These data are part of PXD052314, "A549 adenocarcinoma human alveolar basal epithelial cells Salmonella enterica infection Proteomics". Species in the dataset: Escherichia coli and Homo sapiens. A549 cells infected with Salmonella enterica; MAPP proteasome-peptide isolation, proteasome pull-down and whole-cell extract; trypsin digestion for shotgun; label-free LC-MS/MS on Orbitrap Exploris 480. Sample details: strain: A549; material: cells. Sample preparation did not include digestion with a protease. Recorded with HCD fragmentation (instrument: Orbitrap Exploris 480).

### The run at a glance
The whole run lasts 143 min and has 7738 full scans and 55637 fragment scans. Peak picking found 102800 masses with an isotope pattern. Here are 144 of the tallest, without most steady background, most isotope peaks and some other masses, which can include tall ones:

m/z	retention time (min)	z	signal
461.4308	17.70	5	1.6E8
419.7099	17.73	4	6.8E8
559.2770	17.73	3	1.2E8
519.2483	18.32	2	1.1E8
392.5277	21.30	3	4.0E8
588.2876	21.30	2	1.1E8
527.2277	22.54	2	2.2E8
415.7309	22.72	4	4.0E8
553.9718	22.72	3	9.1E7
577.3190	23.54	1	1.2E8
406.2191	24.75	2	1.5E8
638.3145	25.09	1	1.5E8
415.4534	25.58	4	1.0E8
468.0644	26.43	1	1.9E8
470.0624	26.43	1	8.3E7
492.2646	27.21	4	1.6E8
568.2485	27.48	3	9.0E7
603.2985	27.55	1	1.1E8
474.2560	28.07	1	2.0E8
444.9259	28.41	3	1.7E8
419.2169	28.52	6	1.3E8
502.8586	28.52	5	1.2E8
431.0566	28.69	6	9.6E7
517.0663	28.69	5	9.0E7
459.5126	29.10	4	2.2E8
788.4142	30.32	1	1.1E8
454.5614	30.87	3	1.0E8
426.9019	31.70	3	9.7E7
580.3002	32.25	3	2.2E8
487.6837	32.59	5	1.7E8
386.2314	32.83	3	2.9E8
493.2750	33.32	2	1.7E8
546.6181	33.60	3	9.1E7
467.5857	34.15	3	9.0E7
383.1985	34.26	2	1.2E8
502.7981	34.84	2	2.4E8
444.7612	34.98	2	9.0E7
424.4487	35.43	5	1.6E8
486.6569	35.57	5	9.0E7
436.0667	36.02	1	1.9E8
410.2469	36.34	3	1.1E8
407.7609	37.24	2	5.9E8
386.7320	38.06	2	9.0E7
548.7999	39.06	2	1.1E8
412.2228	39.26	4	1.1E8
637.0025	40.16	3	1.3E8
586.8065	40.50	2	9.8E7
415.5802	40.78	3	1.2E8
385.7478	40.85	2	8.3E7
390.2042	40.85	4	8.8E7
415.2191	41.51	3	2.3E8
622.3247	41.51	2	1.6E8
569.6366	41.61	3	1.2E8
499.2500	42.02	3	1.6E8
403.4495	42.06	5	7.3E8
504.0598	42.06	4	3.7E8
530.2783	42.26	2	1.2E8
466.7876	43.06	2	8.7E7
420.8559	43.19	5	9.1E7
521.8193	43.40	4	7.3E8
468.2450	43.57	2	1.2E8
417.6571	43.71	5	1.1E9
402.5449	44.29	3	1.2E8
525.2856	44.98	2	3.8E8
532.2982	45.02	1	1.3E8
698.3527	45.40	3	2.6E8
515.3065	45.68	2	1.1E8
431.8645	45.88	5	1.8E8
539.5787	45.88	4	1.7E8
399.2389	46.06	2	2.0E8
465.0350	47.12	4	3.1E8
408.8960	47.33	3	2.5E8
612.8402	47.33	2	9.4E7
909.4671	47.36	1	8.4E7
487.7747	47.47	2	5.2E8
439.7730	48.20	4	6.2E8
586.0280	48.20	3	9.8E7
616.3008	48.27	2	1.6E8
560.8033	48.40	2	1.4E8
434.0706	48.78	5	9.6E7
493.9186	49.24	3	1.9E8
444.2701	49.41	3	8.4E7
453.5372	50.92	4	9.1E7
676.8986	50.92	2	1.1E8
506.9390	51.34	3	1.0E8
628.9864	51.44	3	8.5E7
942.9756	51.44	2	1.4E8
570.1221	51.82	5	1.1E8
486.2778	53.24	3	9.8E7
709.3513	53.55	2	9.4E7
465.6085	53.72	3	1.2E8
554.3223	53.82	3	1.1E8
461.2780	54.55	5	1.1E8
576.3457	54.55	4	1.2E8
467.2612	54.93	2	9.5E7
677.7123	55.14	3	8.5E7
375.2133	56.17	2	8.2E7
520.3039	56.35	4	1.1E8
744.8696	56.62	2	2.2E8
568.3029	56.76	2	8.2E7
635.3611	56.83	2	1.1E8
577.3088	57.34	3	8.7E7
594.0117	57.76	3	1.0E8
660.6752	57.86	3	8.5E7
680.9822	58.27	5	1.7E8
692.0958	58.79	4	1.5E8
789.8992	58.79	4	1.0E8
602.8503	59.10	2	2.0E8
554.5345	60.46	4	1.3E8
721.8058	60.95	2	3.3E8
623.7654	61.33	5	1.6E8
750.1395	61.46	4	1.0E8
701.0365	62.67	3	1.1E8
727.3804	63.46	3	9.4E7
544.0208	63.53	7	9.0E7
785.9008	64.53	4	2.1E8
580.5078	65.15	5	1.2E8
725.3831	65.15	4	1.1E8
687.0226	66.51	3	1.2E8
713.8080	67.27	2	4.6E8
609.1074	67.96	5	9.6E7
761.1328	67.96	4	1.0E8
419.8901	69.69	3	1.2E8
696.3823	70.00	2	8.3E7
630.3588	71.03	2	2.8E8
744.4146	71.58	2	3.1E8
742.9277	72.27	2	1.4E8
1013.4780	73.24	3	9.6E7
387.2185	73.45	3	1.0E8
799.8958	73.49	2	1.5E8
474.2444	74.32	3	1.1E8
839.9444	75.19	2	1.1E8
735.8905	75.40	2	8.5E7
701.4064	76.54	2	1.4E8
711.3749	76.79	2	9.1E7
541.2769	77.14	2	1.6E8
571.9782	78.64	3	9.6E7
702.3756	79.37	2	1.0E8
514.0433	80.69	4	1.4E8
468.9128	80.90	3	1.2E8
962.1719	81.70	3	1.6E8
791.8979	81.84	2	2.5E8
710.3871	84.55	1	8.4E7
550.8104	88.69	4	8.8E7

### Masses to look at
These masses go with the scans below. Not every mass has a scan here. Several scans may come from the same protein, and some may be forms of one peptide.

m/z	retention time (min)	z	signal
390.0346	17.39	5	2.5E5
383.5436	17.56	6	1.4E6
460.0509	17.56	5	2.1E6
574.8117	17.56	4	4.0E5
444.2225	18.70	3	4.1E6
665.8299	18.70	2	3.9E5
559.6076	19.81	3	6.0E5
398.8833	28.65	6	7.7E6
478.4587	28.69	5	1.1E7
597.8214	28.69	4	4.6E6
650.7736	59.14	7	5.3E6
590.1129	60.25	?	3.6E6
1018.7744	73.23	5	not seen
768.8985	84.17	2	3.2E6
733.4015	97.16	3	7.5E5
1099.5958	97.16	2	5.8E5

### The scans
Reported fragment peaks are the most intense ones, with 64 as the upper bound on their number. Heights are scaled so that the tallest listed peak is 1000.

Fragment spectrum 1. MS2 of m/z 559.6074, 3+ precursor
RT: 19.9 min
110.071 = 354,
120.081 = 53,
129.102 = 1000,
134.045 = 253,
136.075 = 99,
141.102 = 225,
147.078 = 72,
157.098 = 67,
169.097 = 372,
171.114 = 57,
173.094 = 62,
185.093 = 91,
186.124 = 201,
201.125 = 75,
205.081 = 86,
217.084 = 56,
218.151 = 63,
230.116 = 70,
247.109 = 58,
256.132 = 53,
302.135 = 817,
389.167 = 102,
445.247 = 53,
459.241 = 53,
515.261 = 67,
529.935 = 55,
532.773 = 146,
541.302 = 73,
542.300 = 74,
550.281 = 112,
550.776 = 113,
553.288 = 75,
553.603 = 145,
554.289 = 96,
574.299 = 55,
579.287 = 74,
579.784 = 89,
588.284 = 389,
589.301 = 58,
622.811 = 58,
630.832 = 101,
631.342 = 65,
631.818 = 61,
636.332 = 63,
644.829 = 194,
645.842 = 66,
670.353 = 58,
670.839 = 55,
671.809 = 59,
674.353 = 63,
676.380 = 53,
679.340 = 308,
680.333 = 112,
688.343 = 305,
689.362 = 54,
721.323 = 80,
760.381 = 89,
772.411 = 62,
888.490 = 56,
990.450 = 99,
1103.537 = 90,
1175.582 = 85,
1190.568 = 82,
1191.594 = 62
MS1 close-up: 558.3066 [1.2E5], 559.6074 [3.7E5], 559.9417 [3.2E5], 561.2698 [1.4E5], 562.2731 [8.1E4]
Match: GKSAETRESTQLSPAD (very likely, 90%)
What each peak is: y3 = 302.135, b11 2+ = 588.284, b2-NH3 = 169.097, b13-H2O 2+ = 679.340, b13 2+ = 688.343, y1 = 134.045, b2 = 186.124, b12 2+ = 644.829, parent-H2O 3+ = 553.603, y4 = 389.167, internal SP = 185.093, y10 = 1103.537, b11-H2O 2+ isotope = 579.784, y2 = 205.081, internal LS = 201.125, b11-H2O 2+ = 579.287, internal SP-CO = 157.098, internal ES = 217.084, b3-NH3 = 256.132

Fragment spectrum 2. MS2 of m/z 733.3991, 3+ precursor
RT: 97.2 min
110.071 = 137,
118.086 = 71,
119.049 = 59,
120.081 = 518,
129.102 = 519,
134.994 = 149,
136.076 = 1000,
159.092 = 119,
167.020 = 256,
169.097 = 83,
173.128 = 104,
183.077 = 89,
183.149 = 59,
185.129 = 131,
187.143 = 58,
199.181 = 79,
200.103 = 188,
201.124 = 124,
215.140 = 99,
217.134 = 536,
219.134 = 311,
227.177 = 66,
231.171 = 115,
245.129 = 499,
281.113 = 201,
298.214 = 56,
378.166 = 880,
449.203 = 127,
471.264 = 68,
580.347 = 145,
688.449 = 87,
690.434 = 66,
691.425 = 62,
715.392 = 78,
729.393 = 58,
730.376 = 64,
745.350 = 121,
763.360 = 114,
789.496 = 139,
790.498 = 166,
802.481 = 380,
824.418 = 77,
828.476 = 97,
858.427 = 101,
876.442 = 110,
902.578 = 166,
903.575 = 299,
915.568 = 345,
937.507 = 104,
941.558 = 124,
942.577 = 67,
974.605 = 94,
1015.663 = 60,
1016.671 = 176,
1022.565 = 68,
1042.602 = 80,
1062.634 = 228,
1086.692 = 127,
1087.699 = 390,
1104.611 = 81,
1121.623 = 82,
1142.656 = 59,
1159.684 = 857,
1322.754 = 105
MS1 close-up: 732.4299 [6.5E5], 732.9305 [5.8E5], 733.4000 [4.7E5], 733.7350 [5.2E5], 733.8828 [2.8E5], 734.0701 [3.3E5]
Match: AQEGIYTLYPFINSRIITV (near certain, 99%)
What each peak is: immonium Y = 136.076, y10 = 1159.684, internal PF-CO = 217.134, immonium F = 120.081, internal PF = 245.129, y7 = 802.481, y8 = 915.568, y2 = 219.134, y9 = 1062.634, b2 = 200.103, y10 2+ = 580.347, y2-H2O = 201.124, b7-H2O = 745.350, b7 = 763.360, b8 = 876.442, y11 = 1322.754, b8-H2O = 858.427, internal TL = 215.140, b2-NH3 = 183.077, internal II-CO = 199.181, internal PFINSR = 715.392, y1 = 118.086, internal INSR = 471.264, internal II = 227.177, y10-NH3 = 1142.656, internal TL-CO = 187.143
Apparently also in the isolation window: KSVVLYVILAPFD, 2+, precursor 732.43. Ions: y2 = 281.113, y3 = 378.166, y4 = 449.203, b8 = 902.578, y8 = 937.507, b9 = 1015.663, b10 = 1086.692

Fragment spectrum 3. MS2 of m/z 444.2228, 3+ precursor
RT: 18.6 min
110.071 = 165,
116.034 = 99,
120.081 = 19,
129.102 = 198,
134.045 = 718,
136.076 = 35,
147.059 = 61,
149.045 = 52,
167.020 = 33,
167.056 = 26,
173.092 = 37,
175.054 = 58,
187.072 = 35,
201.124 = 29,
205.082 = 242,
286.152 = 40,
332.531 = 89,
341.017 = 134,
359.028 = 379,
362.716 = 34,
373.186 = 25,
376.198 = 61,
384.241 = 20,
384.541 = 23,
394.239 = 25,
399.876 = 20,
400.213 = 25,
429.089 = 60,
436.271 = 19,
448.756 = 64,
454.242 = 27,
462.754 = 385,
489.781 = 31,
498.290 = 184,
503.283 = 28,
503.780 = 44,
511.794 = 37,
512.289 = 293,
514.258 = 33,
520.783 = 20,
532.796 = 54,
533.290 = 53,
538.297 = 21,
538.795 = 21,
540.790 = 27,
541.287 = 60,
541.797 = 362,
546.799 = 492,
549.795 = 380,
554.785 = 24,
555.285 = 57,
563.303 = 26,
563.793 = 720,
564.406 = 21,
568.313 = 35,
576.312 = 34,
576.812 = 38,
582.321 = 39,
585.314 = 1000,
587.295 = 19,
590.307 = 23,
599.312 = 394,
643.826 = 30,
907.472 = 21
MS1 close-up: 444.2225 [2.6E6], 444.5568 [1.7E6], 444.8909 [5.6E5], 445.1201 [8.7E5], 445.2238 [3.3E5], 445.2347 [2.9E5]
Match: (ac)-SRKGPRAEVCAD (near certain, 99%)
What each peak is: b10 2+ = 563.793, y1 = 134.045, b11 2+ = 599.312, b8 2+ = 462.754, b9 2+ = 512.289, y2 = 205.082, y1-H2O = 116.034, internal CA-CO = 147.059, internal CA = 175.054, b10-NH3 2+ = 555.285, b9-NH3 2+ = 503.780, b2 = 286.152, y2-H2O = 187.072, b6 2+ = 362.716, y10-H2O 2+ = 514.258, b9-H2O 2+ = 503.283, b4-NH3 = 454.242, b10-H2O 2+ = 554.785, b11-H2O 2+ = 590.307, b8-NH3 = 907.472

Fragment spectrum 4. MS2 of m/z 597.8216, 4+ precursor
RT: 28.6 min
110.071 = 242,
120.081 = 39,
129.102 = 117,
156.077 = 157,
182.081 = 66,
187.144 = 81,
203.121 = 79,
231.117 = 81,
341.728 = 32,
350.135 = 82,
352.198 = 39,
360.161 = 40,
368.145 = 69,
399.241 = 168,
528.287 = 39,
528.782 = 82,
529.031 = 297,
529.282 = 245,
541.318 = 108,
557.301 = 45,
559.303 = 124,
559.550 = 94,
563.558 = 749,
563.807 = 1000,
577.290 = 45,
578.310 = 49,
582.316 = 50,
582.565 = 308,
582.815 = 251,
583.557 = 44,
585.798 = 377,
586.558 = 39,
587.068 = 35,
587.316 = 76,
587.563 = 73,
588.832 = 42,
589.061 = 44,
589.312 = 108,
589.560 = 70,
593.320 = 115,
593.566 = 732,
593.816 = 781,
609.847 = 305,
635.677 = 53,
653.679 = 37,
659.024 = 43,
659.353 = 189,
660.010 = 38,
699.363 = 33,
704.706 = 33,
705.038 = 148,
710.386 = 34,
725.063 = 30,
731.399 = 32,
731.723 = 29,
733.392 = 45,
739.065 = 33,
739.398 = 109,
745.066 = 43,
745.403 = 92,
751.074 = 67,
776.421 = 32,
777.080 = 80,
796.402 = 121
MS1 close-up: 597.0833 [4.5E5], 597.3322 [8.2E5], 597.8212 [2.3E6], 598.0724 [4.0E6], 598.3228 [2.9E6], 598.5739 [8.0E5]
Match: RIRQKDEEDKARFRGIFSH (very likely, 90%)
What each peak is: parent-NH3 4+ isotope = 593.816, parent-NH3 4+ = 593.566, b9 2+ = 585.798, y10 2+ = 609.847, immonium H = 110.071, b6 2+ = 399.241, y1 = 156.077, y13 2+ = 796.402, parent-H2O 4+ = 593.320, b18 3+ isotope = 745.403, b9-NH3 2+ = 577.290, b18 3+ = 745.066, b8 2+ = 528.287, immonium F = 120.081, y6-NH3 = 699.363, b5 2+ = 341.728

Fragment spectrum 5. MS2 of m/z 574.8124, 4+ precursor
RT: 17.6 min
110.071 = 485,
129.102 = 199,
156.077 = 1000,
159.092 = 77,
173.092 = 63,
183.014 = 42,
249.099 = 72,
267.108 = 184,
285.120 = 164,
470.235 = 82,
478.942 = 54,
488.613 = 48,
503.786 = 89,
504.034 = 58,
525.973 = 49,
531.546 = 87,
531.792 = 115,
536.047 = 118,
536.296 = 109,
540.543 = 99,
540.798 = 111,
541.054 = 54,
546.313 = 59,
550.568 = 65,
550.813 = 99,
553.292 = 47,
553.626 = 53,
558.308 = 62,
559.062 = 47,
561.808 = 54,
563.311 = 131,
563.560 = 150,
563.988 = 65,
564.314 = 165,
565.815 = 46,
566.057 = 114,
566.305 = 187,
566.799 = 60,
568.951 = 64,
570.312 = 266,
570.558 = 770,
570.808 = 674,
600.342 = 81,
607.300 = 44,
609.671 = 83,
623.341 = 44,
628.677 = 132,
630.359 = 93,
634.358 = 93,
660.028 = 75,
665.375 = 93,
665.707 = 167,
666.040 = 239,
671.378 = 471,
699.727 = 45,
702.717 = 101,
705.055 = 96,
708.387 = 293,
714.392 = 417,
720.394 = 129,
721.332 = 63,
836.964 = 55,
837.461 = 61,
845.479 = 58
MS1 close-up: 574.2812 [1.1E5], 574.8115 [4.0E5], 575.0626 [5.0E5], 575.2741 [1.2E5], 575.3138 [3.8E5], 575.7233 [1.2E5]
Match: QRIIRTGRTGHWLNHGKEH (very likely, 90%)
What each peak is: y1 = 156.077, parent-NH3 4+ = 570.558, parent-NH3 4+ isotope = 570.808, immonium H = 110.071, b17 3+ = 671.378, b18 3+ = 714.392, parent-H2O 4+ = 570.312, y2-H2O = 267.108, y2 = 285.120, b16 3+ = 628.677, b11-NH3 2+ = 630.359, b15 3+ = 609.671, y4 = 470.235, immonium W = 159.092, b14 3+ = 563.988, y6 = 721.332, b14-NH3 2+ isotope = 837.461, b14 2+ = 845.479, b14-NH3 2+ = 836.964, b13 3+ = 525.973, y5 = 607.300

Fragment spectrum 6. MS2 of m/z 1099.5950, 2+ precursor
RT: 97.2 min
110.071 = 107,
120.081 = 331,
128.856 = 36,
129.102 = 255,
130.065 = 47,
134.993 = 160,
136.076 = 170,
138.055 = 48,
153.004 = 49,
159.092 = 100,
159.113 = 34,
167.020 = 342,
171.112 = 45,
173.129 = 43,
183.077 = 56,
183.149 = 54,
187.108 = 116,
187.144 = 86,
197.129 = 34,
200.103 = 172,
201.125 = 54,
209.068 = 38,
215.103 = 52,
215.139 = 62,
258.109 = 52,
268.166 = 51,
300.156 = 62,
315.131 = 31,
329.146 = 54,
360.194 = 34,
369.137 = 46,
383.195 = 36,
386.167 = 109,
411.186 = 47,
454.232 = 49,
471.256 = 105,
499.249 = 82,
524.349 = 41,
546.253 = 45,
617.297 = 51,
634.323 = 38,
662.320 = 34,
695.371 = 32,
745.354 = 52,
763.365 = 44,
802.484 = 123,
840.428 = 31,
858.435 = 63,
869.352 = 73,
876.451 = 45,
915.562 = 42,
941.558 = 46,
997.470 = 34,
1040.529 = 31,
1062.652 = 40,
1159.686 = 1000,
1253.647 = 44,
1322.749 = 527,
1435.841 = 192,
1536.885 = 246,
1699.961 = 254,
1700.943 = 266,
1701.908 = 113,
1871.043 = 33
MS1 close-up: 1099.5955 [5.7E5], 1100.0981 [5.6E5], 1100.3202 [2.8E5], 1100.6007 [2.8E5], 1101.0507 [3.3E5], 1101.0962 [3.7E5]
Same neutral mass as scan 2, at another charge and at about the same time. Recurring here: that scan's b2, b7, b8, y7, y8, y9, y10 and y11.
Match: AQEGIYTLYPFINSRIITV (near certain, 99%)
What each peak is: y10 = 1159.686, y11 = 1322.749, immonium F = 120.081, y14 = 1699.961, y13 = 1536.885, y12 = 1435.841, b2 = 200.103, immonium Y = 136.076, y7 = 802.484, b4 = 386.167, a5 = 471.256, internal TL-CO = 187.144, b5 = 499.249, b8-H2O = 858.435, internal TL = 215.139, internal EGI = 300.156, b2-NH3 = 183.077, b3 = 329.146, y2-H2O = 201.125, b7-H2O = 745.354, internal QE = 258.109, b4-NH3 = 369.137, b8 = 876.451, internal GI = 171.112, b7 = 763.365, y8 = 915.562, y9 = 1062.652, a6 = 634.323, internal TL-H2O = 197.129, b6 = 662.320, internal QEG = 315.131

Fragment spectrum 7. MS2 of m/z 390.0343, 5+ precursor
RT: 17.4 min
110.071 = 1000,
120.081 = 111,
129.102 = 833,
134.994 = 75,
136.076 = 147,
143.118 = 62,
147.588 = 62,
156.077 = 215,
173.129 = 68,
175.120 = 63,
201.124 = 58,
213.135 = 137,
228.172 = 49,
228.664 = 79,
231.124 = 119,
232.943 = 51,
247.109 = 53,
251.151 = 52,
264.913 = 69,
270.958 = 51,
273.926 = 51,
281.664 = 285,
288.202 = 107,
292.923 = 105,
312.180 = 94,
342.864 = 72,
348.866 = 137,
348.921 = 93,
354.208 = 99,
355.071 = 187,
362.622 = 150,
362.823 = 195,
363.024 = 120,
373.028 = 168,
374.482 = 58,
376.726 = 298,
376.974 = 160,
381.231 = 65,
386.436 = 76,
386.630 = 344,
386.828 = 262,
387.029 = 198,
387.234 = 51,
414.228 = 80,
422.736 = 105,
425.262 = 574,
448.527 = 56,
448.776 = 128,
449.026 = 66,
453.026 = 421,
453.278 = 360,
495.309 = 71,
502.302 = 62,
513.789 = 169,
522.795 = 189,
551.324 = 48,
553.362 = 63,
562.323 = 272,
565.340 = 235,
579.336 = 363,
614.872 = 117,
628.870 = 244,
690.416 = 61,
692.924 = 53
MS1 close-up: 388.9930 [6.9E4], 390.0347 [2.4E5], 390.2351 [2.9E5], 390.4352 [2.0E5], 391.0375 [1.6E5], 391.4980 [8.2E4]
Match: HRSLGRHISIVKHLRH (near certain, 99%)
What each peak is: immonium H = 110.071, y3 = 425.262, b10 2+ = 579.336, parent-NH3 5+ = 386.630, y4 2+ = 281.664, y4 = 562.323, parent-NH3 5+ isotope = 386.828, b11 2+ = 628.870, y1 = 156.077, parent-NH3 5+ 2nd isotope = 387.029, y15 5+ isotope = 362.823, b9 2+ = 522.795, b9-H2O 2+ = 513.789, y15 5+ = 362.622, y3 2+ = 213.135, b9 3+ = 348.866, y15 5+ 2nd isotope = 363.024, b7 2+ = 422.736, b6 2+ = 354.208, y2 = 312.180, b7-NH3 2+ = 414.228, parent-H2O 5+ = 386.436, y8 2+ = 495.309, internal SL-CO = 173.129, b2 2+ = 147.588, y5 = 690.416, internal SL = 201.124, b12 2+ = 692.924, internal HI = 251.151, internal VK = 228.172

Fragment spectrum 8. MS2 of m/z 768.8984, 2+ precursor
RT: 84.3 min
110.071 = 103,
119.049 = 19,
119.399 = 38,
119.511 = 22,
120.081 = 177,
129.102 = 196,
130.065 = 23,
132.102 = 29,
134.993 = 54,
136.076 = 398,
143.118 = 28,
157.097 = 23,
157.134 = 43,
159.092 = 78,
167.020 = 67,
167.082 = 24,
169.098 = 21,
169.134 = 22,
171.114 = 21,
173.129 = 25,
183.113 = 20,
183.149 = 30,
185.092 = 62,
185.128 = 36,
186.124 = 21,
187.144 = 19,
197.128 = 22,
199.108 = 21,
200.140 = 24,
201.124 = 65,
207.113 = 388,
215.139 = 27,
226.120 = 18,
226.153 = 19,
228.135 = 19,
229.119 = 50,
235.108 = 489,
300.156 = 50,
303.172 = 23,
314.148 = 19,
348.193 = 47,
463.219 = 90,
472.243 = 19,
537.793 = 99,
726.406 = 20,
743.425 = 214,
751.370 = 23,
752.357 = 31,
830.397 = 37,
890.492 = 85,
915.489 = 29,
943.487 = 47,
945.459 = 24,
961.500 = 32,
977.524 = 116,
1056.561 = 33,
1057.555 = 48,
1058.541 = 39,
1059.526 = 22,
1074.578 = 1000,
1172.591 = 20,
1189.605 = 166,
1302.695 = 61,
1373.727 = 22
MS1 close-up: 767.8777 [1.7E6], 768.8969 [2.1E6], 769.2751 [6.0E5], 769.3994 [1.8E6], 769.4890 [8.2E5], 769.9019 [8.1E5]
Match: YALDPSFPRMNLL (near certain, 98%)
What each peak is: y9 = 1074.578, b2 = 235.108, immonium Y = 136.076, a2 = 207.113, y6 = 743.425, immonium F = 120.081, y10 = 1189.605, y8 = 977.524, y9 2+ = 537.793, b4 = 463.219, y7 = 890.492, internal LD-CO = 201.124, internal PS = 185.092, y11 = 1302.695, internal LD = 229.119, internal ALD = 300.156, y9-NH3 = 1057.555, b3 = 348.193, internal AL-CO = 157.134, internal AL = 185.128, y9-H2O = 1056.561, y1 = 132.102, internal PS-H2O = 167.082, internal NL-CO = 200.140, internal PS-CO = 157.097, y12 = 1373.727, internal NL = 228.135

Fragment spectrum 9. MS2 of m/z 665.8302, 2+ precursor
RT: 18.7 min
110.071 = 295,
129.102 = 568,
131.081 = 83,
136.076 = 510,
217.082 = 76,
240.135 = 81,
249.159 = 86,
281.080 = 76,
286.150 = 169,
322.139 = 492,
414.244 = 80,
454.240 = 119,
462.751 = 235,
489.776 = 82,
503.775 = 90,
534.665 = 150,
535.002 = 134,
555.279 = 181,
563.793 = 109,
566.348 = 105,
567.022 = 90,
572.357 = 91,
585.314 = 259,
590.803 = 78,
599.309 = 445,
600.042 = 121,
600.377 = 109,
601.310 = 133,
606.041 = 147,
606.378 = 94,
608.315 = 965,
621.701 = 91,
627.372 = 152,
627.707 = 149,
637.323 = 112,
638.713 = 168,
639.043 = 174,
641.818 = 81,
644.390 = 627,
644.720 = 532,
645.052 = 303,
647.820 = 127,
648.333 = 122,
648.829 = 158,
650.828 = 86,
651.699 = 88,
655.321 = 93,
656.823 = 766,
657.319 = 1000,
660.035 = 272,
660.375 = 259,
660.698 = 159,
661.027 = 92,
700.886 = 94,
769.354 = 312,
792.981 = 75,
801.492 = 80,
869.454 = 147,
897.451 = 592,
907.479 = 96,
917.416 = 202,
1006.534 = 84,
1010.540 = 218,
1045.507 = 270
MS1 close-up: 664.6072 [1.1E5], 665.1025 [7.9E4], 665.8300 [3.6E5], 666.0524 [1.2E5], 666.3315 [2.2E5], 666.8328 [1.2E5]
The same neutral mass as scan 3, at another charge and at about the same time. Recurring here: scan 3's b2, b8 2+, b10 2+ and b11 2+.
Match: (ac)-SRKGPRAEVCAD (near certain, 99%)
What each peak is: parent-NH3 2+ = 657.319, parent-H2O 2+ = 656.823, b11 2+ = 599.309, y10 = 1045.507, b8 2+ = 462.751, y9 = 917.416, b10-NH3 2+ = 555.279, b2 = 286.150, y11 2+ = 601.310, b4-NH3 = 454.240, b10 2+ = 563.793, b8-NH3 = 907.479, b9-NH3 2+ = 503.775, b9-NH3 = 1006.534, b3 = 414.244, b11-NH3 2+ = 590.803

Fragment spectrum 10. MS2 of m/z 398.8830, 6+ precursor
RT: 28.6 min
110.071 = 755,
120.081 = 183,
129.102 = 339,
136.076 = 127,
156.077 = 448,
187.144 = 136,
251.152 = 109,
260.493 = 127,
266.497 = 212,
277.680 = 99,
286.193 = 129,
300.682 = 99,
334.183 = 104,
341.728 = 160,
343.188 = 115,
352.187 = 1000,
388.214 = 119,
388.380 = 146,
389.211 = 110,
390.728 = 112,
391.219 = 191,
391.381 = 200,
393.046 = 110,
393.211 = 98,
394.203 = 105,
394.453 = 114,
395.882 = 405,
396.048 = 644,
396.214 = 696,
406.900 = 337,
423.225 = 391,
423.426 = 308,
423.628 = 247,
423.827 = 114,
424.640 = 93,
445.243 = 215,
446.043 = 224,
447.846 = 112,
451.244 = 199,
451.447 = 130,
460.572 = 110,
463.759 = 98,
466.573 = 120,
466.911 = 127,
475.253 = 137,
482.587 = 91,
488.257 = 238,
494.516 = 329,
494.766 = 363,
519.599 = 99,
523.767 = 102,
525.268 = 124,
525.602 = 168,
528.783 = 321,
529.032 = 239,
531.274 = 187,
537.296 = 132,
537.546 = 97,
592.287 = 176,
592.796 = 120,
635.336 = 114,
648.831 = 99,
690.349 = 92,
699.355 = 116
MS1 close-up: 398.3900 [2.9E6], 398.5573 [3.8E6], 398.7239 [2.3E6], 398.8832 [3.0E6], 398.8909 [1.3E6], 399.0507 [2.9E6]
Match: RIRQKDEEDKARFRGIFSH (very likely, 90%)
What each peak is: immonium H = 110.071, parent-NH3 6+ isotope = 396.214, parent-NH3 6+ = 396.048, y1 = 156.077, parent-H2O 6+ = 395.882, y7-H2O 2+ = 423.225, y10 3+ = 406.900, y12 3+ = 488.257, y11 3+ = 445.243, b6 3+ = 266.497, y13 3+ = 531.274, immonium F = 120.081, b5 2+ = 341.728, y6-NH3 = 699.355, b6-NH3 2+ = 390.728, b4 2+ = 277.680, b7 2+ = 463.759

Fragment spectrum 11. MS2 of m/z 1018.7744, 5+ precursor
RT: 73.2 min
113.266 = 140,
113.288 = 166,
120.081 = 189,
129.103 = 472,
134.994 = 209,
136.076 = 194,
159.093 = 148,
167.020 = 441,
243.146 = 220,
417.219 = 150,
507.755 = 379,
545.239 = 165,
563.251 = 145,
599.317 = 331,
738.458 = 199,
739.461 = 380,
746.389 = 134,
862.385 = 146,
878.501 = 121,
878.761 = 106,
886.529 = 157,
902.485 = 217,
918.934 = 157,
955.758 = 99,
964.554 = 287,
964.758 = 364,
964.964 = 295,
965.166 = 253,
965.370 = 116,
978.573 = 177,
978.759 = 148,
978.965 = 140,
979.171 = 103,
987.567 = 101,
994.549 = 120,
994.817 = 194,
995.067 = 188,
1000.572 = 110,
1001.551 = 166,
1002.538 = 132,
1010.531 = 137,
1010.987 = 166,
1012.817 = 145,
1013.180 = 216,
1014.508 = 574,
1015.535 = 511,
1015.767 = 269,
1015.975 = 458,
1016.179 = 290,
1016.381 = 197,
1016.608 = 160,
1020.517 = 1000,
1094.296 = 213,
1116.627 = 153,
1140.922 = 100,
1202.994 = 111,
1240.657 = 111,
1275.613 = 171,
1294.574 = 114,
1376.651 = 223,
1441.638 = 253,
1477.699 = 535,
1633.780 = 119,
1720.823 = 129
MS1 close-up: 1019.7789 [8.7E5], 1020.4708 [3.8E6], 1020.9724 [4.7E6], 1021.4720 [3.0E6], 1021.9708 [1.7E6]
Match: not identified

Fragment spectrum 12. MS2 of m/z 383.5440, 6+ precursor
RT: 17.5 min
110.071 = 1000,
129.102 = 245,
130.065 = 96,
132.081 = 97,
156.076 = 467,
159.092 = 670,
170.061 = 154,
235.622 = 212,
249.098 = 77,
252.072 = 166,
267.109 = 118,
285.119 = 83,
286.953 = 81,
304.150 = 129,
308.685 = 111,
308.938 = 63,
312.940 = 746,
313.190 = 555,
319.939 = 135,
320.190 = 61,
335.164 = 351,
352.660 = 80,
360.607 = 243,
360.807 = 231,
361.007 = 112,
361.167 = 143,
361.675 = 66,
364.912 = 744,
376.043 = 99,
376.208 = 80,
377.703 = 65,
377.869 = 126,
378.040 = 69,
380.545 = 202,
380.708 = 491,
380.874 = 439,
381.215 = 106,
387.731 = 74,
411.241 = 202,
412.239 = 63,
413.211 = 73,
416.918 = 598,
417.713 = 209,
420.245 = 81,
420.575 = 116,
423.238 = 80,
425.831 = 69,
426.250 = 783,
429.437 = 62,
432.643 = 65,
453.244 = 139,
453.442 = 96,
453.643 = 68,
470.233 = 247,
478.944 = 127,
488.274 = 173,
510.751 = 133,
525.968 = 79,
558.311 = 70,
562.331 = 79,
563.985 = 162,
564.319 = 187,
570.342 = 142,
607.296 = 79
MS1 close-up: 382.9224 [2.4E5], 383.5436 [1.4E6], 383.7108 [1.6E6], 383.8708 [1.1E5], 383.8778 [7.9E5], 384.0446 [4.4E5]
The same neutral mass as scan 5, at another charge and at about the same time. Recurring here: scan 5's b13 3+, b14 3+, y1, y2, y4 and y5.
Match: QRIIRTGRTGHWLNHGKEH (near certain, 99%)
What each peak is: immonium H = 110.071, b11 3+ = 426.250, immonium W = 159.092, parent-NH3 6+ = 380.708, y1 = 156.076, parent-NH3 6+ isotope = 380.874, y4 = 470.233, y4 2+ = 235.622, y7 2+ = 417.713, parent-H2O 6+ = 380.545, b14 3+ isotope = 564.319, b12 3+ = 488.274, b14 3+ = 563.985, y6 2+ = 361.167, b10 2+ = 570.342, y8 2+ = 510.751, y5 2+ = 304.150, y2-H2O = 267.109, y2 = 285.119, y6-NH3 2+ = 352.660, b13 3+ = 525.968, y5 = 607.296, y3 = 413.211

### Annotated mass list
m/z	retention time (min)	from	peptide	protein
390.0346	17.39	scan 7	HRSLGRHISIVKHLRH	GIT1
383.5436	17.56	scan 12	QRIIRTGRTGHWLNHGKEH	METTL3
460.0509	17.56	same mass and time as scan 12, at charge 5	QRIIRTGRTGHWLNHGKEH	METTL3
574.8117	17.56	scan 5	QRIIRTGRTGHWLNHGKEH	METTL3
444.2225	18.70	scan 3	(ac)-SRKGPRAEVCAD	GIT1
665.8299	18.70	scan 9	(ac)-SRKGPRAEVCAD	GIT1
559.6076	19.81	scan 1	GKSAETRESTQLSPAD	NSUN2
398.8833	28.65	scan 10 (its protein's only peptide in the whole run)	RIRQKDEEDKARFRGIFSH	AIP (rests on one peptide)
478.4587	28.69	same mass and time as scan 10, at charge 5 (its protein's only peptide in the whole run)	RIRQKDEEDKARFRGIFSH	AIP (rests on one peptide)
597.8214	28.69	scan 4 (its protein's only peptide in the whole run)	RIRQKDEEDKARFRGIFSH	AIP (rests on one peptide)
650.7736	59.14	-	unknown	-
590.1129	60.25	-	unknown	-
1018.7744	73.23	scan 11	unknown	-
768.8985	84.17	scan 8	YALDPSFPRMNLL	NSUN2
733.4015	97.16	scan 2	AQEGIYTLYPFINSRIITV	NSUN2
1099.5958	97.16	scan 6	AQEGIYTLYPFINSRIITV	NSUN2

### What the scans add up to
- Scans 1, 2, 6 and 8: 3 peptides of RNA cytosine C(5)-methyltransferase NSUN2 (NSUN2, Q08J23). These scans cover residues 444-459, 537-549 and 604-622 of its 767 residues.
- Scans 3, 7 and 9: 2 peptides of ARF GTPase-activating protein GIT1 (GIT1, Q9Y2X7). These scans cover residues 2-13 and 38-53 of its 761 residues.